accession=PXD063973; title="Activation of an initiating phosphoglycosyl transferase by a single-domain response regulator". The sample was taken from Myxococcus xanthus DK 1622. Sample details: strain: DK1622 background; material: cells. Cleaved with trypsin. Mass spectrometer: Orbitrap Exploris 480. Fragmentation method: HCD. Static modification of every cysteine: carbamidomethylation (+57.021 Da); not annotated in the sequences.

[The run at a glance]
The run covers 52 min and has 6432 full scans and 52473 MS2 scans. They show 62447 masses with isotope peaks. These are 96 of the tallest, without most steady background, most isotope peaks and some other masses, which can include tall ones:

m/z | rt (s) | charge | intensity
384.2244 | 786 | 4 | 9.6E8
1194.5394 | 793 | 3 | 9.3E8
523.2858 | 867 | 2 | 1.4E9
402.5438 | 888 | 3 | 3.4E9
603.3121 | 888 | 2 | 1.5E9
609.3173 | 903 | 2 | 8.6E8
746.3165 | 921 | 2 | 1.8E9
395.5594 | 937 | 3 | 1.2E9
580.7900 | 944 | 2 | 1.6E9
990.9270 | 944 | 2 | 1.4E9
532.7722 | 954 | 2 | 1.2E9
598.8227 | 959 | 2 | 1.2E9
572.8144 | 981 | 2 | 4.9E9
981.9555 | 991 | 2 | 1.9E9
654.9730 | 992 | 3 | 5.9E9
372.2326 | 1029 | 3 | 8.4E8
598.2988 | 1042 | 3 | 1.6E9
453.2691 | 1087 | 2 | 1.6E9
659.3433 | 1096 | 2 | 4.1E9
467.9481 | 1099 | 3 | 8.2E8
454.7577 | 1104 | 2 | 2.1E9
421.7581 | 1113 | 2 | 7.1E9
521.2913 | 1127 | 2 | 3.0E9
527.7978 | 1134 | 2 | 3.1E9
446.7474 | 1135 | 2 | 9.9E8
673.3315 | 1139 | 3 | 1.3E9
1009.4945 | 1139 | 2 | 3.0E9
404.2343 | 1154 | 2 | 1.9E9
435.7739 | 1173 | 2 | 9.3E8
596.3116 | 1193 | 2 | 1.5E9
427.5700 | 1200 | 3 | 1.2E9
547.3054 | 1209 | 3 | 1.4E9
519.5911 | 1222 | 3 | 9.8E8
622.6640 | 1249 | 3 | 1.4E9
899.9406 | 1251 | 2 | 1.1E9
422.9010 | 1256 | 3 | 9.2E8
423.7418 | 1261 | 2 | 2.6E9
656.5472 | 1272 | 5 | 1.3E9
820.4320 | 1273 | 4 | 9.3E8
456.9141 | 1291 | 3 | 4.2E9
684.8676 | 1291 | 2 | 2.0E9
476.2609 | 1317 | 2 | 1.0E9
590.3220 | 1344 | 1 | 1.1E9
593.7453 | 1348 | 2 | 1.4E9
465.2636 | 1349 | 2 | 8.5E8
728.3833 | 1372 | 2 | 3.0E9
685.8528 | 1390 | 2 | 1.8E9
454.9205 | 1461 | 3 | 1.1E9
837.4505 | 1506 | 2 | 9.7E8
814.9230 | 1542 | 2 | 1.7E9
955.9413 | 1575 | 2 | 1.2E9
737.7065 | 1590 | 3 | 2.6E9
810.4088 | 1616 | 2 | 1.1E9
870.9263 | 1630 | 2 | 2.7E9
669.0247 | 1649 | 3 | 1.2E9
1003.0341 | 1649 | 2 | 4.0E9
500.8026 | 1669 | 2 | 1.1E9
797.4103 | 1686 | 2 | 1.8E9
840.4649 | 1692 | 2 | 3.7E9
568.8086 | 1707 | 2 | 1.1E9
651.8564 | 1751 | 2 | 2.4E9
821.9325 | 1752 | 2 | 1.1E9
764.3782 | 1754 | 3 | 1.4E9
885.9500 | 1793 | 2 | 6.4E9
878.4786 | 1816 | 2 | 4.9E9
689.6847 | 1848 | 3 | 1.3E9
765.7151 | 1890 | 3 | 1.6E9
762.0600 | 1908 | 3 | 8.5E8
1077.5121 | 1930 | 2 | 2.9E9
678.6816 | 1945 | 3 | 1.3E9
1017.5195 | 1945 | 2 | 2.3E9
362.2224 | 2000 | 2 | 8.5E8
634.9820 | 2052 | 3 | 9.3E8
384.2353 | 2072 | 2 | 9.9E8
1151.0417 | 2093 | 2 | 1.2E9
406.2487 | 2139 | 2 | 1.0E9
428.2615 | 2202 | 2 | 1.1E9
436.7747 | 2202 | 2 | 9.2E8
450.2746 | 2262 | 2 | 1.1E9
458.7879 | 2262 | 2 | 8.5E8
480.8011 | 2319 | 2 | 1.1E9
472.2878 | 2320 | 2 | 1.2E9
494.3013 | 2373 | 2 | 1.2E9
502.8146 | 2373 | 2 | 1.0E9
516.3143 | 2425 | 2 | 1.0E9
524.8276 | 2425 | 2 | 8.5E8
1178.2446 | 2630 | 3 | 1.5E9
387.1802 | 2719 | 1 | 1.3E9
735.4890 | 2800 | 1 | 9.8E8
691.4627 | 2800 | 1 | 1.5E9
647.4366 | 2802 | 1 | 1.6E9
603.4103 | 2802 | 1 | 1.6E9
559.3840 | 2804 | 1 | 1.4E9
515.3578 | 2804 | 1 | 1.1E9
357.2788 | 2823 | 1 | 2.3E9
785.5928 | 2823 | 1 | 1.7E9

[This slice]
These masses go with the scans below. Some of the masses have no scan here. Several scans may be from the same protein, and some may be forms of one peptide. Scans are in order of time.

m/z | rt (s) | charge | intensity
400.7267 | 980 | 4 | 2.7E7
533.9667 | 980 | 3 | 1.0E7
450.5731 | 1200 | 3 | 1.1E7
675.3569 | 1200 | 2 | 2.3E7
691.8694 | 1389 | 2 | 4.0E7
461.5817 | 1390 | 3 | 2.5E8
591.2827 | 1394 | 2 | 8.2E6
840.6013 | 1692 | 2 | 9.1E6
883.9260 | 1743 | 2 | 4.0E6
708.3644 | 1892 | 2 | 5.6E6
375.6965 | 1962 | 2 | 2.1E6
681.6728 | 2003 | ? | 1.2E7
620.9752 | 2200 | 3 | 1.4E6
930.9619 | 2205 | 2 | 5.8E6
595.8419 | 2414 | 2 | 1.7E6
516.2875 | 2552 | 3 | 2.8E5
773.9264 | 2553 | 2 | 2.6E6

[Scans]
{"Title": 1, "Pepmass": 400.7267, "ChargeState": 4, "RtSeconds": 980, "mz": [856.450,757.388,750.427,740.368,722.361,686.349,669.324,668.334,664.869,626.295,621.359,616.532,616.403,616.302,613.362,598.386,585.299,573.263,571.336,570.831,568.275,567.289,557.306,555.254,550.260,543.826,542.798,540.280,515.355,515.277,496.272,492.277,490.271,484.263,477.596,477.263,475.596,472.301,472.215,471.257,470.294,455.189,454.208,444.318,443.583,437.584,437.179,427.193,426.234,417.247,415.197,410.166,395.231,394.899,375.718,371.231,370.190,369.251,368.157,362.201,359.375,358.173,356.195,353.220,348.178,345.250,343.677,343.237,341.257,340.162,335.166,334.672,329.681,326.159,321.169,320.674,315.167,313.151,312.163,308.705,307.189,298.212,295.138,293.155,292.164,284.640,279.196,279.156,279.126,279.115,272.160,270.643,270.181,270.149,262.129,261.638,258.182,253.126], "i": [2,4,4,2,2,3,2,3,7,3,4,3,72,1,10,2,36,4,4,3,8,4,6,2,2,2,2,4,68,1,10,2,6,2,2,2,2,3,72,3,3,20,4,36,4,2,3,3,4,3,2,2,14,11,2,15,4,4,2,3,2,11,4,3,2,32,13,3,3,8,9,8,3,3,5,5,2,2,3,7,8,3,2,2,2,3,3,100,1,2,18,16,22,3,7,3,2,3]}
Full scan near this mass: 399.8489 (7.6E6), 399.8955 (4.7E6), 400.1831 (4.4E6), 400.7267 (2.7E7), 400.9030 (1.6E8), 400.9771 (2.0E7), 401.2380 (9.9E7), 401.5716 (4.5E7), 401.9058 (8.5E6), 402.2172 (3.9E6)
Candidate: IGTSTYKVHPVLER
Assignment confidence: 0.90
What each peak is:
- 272.160: b3
- 307.189: y5^2
- 362.201: b10^3
- 375.718: y6^2
- 417.247: y3
- 443.583: y11^3
- 477.263: y12^3
- 477.596: y12^3+i
- 496.272: y13^3
- 542.798: b10^2
- 570.831: y9^2
- 571.336: y9^2+i
- 613.362: y5
- 621.359: y10^2
- 664.869: y11^2
- 750.427: y6
Likely interfering peptide: GGKDNITAVVVK (3+), giving y3 345.250, b4 358.173, y4 444.318, b5 472.215, y5 515.355, b6 585.299, y6 616.403, b7 686.349, b8 757.388, b9 856.450

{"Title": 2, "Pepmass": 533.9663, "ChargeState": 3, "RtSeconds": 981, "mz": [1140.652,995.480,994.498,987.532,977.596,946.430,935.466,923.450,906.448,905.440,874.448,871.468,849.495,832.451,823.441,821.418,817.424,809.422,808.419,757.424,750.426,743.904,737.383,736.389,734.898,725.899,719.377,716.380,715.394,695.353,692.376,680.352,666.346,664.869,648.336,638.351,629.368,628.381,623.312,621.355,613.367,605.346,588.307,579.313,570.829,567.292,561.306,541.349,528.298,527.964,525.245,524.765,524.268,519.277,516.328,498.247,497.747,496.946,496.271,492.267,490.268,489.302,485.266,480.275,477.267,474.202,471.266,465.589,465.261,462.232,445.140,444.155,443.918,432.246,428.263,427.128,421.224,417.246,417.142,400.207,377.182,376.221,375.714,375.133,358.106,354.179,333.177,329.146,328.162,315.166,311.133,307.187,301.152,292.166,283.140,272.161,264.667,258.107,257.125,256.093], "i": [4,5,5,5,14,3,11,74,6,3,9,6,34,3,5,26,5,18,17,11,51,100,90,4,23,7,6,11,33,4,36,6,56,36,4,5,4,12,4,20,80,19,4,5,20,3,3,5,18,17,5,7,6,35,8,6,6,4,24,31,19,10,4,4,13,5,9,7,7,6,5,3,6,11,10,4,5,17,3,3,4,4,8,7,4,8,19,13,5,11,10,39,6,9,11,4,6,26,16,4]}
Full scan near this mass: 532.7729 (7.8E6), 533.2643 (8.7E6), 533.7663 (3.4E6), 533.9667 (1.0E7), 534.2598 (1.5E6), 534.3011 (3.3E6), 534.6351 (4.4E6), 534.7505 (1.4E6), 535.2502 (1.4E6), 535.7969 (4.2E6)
The same neutral mass as scan 1, in a different charge state and at about the same time. Shared peaks include scan 1's y5^2, y6, y6^2, y9^2, y10^2, y11^2, y12^3 and y13^3.
Candidate: IGTSTYKVHPVLER
Assignment confidence: 0.99
What each peak is:
- 272.161: b3
- 307.187: y5^2
- 375.714: y6^2
- 417.246: y3
- 477.267: y12^3
- 485.266: b9-H2O^2
- 489.302: y8^2
- 496.271: y13^3
- 527.964: p-H2O^3
- 528.298: p-H2O^3+i
- 570.829: y9^2
- 613.367: y5
- 621.355: y10^2
- 664.869: y11^2
- 715.394: y12^2
- 734.898: y13-H2O^2
- 743.904: y13^2
- 750.426: y6
- 832.451: b8-H2O
- 849.495: y7
- 977.596: y8
- 987.532: b9
- 1140.652: y9
Likely interfering peptide: AANAAFSVEGK (2+), giving b3 257.125, b4 328.162, y3 333.177, y4 432.246, y5 519.277, y6 666.346, y7 737.383, y8 808.419

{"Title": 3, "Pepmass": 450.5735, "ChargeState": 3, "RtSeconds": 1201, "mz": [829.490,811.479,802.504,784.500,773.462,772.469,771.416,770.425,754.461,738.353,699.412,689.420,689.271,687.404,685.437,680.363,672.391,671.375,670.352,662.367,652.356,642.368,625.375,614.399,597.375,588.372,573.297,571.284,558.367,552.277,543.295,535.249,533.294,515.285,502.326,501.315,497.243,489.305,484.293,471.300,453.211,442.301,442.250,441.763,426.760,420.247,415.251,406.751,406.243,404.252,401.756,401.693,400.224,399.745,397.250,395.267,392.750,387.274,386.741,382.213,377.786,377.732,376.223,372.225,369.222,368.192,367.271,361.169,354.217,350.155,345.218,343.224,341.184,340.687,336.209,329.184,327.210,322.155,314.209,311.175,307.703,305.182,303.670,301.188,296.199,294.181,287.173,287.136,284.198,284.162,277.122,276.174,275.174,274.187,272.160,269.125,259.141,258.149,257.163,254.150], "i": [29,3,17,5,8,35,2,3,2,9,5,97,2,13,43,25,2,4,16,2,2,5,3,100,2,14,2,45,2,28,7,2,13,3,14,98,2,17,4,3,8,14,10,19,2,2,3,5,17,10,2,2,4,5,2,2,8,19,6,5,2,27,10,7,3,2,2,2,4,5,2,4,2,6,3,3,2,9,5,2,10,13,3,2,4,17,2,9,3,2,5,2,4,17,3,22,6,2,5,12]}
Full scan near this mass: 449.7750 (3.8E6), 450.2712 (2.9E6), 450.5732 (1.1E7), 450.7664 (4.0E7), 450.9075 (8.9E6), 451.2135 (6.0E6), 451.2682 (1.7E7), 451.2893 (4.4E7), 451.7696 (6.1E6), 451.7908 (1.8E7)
Candidate: RVADEVFEVTGK
Assignment confidence: 0.90
What each peak is:
- 287.173: y3-H2O
- 305.182: y3
- 340.687: y6^2
- 404.252: y4
- 515.285: y5-H2O
- 533.294: y5
- 571.284: b5
- 670.352: b6
- 680.363: y6
Likely interfering peptide: AGSALNLVR (2+), giving y2 274.187, b4 287.136, y3 387.274, y4 501.315, y5 614.399, y6 685.437, y7 772.469, y8 829.490

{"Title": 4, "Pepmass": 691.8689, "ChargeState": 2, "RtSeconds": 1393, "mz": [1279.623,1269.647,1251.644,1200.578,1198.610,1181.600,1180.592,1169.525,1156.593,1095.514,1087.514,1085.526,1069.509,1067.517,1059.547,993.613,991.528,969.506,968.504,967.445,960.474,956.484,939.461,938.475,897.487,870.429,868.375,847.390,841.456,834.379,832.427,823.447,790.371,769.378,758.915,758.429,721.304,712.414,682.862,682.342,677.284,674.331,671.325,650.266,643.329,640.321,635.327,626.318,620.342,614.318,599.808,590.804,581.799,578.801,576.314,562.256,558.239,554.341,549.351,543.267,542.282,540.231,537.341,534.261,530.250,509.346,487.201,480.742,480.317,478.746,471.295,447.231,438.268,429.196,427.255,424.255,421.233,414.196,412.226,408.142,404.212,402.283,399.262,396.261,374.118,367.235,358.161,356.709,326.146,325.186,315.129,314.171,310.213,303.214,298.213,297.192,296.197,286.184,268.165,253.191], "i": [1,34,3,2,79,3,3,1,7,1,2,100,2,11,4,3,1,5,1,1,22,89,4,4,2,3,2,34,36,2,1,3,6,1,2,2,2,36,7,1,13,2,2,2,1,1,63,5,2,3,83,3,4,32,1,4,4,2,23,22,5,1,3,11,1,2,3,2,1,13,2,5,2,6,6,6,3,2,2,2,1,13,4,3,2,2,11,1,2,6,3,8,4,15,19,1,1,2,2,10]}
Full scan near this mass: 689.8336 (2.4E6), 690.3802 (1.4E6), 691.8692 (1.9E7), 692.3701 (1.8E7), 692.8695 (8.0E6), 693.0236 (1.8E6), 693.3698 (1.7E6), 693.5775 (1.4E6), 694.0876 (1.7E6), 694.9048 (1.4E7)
Candidate: IALEDEYFVKR
Assignment confidence: 0.99
What each peak is:
- 286.184: y2-NH3
- 298.213: b3
- 303.214: y2
- 314.171: internal-ALE
- 356.709: y5^2
- 358.161: internal-LED
- 374.118: internal-EDE
- 399.262: a4
- 402.283: y3
- 408.142: internal-DEY
- 412.226: y6-H2O^2
- 421.233: y6^2
- 427.255: b4
- 429.196: internal-ALED
- 478.746: y7^2
- 487.201: internal-LEDE
- 534.261: y8-H2O^2
- 542.282: b5
- 543.267: y8^2
- 549.351: y4
- 590.804: y9-H2O^2
- 599.808: y9^2
- 626.318: y10-H2O^2
- 635.327: y10^2
- 643.329: a6
- 671.325: b6
- 682.862: p-H2O^2
- 712.414: y5
- 823.447: y6-H2O
- 841.456: y6
- 938.475: y7-H2O
- 939.461: y7-NH3
- 956.484: y7
- 1067.517: y8-H2O
- 1085.526: y8
- 1180.592: y9-H2O
- 1181.600: y9-H2O+i
- 1198.610: y9
- 1251.644: y10-H2O
- 1269.647: y10

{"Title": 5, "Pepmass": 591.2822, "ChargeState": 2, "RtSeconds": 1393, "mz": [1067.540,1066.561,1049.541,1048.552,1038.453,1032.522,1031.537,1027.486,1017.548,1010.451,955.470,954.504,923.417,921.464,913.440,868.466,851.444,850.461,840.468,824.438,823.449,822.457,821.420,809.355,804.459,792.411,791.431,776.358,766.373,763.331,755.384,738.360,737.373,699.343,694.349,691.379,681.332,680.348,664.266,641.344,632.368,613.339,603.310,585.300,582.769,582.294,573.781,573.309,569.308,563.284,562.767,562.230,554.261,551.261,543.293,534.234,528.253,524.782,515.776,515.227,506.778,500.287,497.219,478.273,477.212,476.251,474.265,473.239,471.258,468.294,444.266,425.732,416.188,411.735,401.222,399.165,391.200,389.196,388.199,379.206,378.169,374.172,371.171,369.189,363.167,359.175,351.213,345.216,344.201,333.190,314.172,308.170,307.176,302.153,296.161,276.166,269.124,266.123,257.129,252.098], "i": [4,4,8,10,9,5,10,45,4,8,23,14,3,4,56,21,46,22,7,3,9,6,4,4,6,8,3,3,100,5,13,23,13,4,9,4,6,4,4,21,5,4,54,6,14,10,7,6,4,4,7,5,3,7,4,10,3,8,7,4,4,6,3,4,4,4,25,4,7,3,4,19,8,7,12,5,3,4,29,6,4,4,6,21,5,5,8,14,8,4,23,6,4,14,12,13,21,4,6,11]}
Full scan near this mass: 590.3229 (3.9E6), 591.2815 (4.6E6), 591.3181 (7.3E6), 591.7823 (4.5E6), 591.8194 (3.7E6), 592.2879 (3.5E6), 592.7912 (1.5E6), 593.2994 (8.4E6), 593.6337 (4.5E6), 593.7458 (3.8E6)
Candidate: GPNFYEEIGR
Assignment confidence: 0.99
What each peak is:
- 252.098: b3-NH3
- 269.124: b3
- 302.153: y5^2
- 388.199: a4
- 399.165: b4-NH3
- 416.188: b4
- 474.265: y4
- 554.261: y9-NH3^2
- 562.230: b5-NH3
- 562.767: y9^2
- 582.769: p-NH3^2
- 585.300: y5-H2O
- 603.310: y5
- 766.373: y6
- 913.440: y7
- 1010.451: y8-NH3
- 1027.486: y8

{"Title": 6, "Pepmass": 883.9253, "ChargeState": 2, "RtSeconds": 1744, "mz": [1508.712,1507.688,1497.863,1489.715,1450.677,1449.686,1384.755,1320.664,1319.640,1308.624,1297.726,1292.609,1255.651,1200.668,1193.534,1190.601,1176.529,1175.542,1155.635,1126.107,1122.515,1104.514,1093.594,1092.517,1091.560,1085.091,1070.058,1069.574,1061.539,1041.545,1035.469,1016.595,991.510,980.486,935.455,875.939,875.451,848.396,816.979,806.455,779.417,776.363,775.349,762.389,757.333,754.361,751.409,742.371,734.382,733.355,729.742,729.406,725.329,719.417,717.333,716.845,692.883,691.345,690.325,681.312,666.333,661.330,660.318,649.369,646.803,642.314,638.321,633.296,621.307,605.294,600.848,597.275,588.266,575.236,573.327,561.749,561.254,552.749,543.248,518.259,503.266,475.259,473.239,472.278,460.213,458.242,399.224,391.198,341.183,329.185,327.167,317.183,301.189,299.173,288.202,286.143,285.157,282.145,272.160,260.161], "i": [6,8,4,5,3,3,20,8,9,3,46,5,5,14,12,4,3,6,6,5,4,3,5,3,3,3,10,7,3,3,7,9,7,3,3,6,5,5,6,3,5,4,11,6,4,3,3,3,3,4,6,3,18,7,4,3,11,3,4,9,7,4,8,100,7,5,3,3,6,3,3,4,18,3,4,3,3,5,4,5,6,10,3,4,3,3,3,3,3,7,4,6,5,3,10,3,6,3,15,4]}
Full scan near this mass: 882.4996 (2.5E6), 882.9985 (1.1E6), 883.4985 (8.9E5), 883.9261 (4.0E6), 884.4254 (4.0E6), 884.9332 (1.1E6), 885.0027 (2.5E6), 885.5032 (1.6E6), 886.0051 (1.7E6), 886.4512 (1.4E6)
Candidate: TVGSSEVDPYSAVSAGIGA
Assignment confidence: 0.99
What each peak is:
- 260.161: y3
- 299.173: y4-H2O
- 317.183: y4
- 327.167: b4-H2O
- 475.259: y6
- 543.248: b6-H2O
- 561.254: b6
- 642.314: b7-H2O
- 660.318: b7
- 757.333: b8-H2O
- 775.349: b8
- 1035.469: b10
- 1122.515: b11
- 1175.542: b12-H2O
- 1193.534: b12
- 1292.609: b13
- 1450.677: b15
- 1507.688: b16

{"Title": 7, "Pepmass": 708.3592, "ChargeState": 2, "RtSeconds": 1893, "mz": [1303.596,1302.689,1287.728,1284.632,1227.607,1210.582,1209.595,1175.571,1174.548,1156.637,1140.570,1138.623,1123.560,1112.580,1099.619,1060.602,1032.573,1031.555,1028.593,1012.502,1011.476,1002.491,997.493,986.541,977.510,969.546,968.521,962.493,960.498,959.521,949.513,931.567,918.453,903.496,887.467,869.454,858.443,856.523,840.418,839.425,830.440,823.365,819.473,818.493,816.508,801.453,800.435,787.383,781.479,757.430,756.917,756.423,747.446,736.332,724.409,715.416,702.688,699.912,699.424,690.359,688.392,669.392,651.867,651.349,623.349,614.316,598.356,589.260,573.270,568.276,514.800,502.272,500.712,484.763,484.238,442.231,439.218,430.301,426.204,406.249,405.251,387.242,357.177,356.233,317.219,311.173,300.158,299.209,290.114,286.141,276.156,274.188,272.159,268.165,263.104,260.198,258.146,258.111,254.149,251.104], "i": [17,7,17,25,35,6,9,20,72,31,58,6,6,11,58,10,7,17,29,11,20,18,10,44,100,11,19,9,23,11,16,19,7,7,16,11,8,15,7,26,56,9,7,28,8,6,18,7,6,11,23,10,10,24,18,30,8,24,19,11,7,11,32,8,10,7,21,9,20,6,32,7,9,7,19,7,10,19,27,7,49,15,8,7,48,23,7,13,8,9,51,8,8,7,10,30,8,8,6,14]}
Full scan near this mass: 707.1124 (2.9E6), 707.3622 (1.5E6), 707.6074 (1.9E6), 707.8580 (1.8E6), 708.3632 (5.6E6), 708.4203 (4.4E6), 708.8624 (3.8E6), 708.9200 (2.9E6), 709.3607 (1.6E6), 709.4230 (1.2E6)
Candidate: KLYPNVDFYSGL
Assignment confidence: 0.90
What each peak is:
- 258.146: y3-H2O
- 276.156: y3
- 311.173: internal-PNV
- 387.242: b3-H2O
- 405.251: b3
- 439.218: y4
- 568.276: y5-H2O
- 573.270: internal-PNVDF
- 614.316: b10^2
- 715.416: b6
- 736.332: internal-PNVDFY
- 830.440: b7
- 949.513: a8
- 960.498: b8-NH3
- 977.510: b8
- 1011.476: y9
- 1112.580: a9
- 1123.560: b9-NH3
- 1140.570: b9
- 1174.548: y10
- 1209.595: b10-H2O
- 1210.582: b10-NH3
- 1227.607: b10
- 1284.632: b11

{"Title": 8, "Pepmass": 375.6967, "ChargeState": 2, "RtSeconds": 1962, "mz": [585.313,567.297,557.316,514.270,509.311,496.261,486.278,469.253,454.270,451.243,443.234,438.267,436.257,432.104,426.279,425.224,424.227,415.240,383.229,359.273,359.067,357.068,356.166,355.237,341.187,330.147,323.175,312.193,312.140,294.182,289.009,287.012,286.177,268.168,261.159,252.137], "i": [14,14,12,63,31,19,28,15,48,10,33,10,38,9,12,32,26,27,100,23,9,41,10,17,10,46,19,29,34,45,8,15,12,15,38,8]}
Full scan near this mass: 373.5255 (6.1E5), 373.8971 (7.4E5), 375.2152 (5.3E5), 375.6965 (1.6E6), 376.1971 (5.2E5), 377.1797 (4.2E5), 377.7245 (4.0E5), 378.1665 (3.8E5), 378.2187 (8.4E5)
Candidate: MPTIAAF
Assignment confidence: 0.85
What each peak is:
- 268.168: internal-TIA-H2O
- 286.177: internal-TIA
- 294.182: internal-PTI-H2O
- 312.140: b3-H2O
- 312.193: internal-PTI
- 330.147: b3
- 383.229: internal-PTIA
- 415.240: a4
- 425.224: b4-H2O
- 443.234: b4
- 486.278: a5
- 496.261: b5-H2O
- 514.270: b5
- 557.316: a6
- 567.297: b6-H2O
- 585.313: b6

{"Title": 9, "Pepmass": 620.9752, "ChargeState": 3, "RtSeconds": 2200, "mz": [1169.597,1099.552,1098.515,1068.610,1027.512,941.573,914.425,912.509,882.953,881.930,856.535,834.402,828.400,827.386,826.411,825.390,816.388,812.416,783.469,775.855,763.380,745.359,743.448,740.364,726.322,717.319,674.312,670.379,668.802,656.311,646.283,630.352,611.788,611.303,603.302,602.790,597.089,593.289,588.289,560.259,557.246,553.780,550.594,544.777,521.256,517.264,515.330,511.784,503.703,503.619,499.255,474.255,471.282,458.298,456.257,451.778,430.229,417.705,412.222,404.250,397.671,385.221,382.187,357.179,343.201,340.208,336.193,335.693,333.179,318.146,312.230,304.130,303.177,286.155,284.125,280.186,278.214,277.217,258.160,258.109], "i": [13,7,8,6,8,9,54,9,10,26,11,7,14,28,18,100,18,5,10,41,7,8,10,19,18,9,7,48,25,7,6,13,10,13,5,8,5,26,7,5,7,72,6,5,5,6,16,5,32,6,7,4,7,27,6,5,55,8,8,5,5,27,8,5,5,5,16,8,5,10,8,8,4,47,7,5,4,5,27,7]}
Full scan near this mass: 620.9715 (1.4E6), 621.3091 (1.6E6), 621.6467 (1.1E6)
Candidate: SMVSSTVAALSSFYPDAK
Assignment confidence: 0.99
What each peak is:
- 284.125: internal-PDA
- 318.146: b3
- 333.179: y3
- 412.222: y4-H2O
- 430.229: y4
- 593.289: y5
- 674.312: b7-H2O
- 740.364: y6
- 745.359: b8-H2O
- 763.380: b8
- 816.388: b9-H2O
- 827.386: y7
- 834.402: b9
- 914.425: y8
- 1027.512: y9
- 1169.597: y11

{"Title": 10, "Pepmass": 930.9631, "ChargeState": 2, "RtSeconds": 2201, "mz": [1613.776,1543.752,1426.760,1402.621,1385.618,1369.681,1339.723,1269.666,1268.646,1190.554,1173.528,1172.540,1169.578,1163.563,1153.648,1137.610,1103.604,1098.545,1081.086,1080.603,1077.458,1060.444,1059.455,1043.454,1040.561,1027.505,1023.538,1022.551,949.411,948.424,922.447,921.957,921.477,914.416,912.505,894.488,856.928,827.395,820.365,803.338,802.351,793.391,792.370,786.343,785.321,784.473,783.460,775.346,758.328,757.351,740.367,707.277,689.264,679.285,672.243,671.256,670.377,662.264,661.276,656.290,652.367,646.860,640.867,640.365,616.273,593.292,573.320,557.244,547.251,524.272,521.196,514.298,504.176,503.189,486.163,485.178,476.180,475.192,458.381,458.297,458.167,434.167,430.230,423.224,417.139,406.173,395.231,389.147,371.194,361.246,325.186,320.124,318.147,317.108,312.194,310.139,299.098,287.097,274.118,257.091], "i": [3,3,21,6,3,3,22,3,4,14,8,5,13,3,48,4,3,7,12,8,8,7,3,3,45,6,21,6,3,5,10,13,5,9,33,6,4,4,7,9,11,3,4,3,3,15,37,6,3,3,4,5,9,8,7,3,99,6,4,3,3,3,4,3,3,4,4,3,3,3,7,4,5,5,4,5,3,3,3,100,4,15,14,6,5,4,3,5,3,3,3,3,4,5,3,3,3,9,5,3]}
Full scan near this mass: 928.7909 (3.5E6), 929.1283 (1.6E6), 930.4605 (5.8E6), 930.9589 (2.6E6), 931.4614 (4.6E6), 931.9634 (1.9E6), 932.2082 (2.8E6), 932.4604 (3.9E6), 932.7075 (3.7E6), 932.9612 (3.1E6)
Same neutral mass as scan 9, in a different charge state and at about the same time. Recurring here: that scan's b3, y4, y5, y6, y7, y8, y9 and y11.
Candidate: SMVSSTVAALSSFYPDAK
Assignment confidence: 0.80
What each peak is:
- 318.147: b3
- 430.230: y4
- 593.292: y5
- 740.367: y6
- 827.395: y7
- 914.416: y8
- 921.957: p-H2O^2
- 922.447: p-NH3^2
- 1027.505: y9
- 1098.545: y10
- 1169.578: y11
- 1268.646: y12
- 1369.681: y13
- 1543.752: y15

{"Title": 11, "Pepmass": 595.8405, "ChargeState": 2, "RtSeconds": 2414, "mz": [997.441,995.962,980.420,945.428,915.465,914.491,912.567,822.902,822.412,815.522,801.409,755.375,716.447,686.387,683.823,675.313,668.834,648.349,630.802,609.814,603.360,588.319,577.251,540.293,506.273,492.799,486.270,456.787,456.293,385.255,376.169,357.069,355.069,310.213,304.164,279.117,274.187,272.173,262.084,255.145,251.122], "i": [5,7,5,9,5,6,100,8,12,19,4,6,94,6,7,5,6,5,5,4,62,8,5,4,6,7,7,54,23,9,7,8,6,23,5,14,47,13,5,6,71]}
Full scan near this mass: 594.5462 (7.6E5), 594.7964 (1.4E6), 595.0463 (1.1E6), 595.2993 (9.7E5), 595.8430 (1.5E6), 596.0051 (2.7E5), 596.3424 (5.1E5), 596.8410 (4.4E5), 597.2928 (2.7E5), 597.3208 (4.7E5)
Candidate: MFPVLFAIPR
Assignment confidence: 0.99
What each peak is:
- 251.122: a2
- 255.145: y2-NH3
- 272.173: y2
- 279.117: b2
- 310.213: internal-PVL
- 376.169: b3
- 385.255: y3
- 456.293: y4
- 456.787: y8^2
- 588.319: b5
- 603.360: y5
- 716.447: y6
- 815.522: y7
- 912.567: y8

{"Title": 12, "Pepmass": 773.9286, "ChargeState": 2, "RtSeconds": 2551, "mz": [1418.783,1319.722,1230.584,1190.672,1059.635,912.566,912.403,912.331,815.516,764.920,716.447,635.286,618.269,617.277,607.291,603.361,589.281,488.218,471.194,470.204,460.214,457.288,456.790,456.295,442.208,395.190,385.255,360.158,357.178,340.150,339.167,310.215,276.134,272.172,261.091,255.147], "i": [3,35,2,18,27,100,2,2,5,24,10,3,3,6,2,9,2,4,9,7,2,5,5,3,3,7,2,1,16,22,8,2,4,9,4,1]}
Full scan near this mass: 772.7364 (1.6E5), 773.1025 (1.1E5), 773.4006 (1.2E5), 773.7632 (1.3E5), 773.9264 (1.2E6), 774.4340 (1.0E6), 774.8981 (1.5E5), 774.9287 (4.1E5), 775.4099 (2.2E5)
Against scan 11, this peptide measures about 356.18 Da heavier. Recurring here: that scan's y2, y3, y4, y5, y6, y7, y8 and y8^2. Moved by the same mass: that scan's b2 to 635.286 (b5 here).
Candidate: QVEMFPVLFAIPR
Assignment confidence: 0.99
What each peak is:
- 255.147: y2-NH3
- 261.091: internal-EM
- 272.172: y2
- 310.215: internal-PVL
- 339.167: b3-H2O
- 340.150: b3-NH3
- 357.178: b3
- 360.158: internal-VEM
- 385.255: y3
- 456.295: y4
- 456.790: y8^2
- 457.288: y8^2+i
- 470.204: b4-H2O
- 471.194: b4-NH3
- 488.218: b4
- 603.361: y5
- 607.291: a5
- 617.277: b5-H2O
- 635.286: b5
- 716.447: y6
- 764.920: p-H2O^2
- 815.516: y7
- 912.566: y8
- 1059.635: y9
- 1190.672: y10
- 1319.722: y11
- 1418.783: y12

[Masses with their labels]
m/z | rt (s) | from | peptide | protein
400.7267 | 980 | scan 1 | IGTSTYKVHPVLER | gltA
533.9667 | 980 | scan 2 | IGTSTYKVHPVLER | gltA
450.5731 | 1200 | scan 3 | RVADEVFEVTGK | gltA
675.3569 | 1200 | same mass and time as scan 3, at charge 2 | RVADEVFEVTGK | gltA
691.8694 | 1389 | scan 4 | IALEDEYFVKR | gltA
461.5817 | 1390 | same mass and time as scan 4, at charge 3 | IALEDEYFVKR | gltA
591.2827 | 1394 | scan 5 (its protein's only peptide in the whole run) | GPNFYEEIGR | General stress protein GsiB (Q1D5P1) (rests on one peptide)
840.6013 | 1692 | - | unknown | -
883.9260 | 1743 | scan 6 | TVGSSEVDPYSAVSAGIGA | gltA
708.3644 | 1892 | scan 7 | KLYPNVDFYSGL | gltA
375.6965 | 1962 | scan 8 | MPTIAAF | gltA
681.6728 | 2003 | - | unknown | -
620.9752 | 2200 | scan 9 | SMVSSTVAALSSFYPDAK | gltA
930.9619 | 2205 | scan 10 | SMVSSTVAALSSFYPDAK (uncertain) | gltA, if the peptide is right
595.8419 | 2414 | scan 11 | MFPVLFAIPR | gltA
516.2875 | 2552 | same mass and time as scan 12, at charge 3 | QVEMFPVLFAIPR | gltA
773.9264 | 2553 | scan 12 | QVEMFPVLFAIPR | gltA

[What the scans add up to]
- Scans 1, 2, 3, 4, 6, 7, 8, 9, 11 and 12: 9 peptides of Citrate synthase (gltA, Q1D6L0). These scans cover residues 136-153, 172-178, 208-221, 244-262, 324-335, 348-370 and 378-390 of its 433 residues. Scan 10 may belong here too.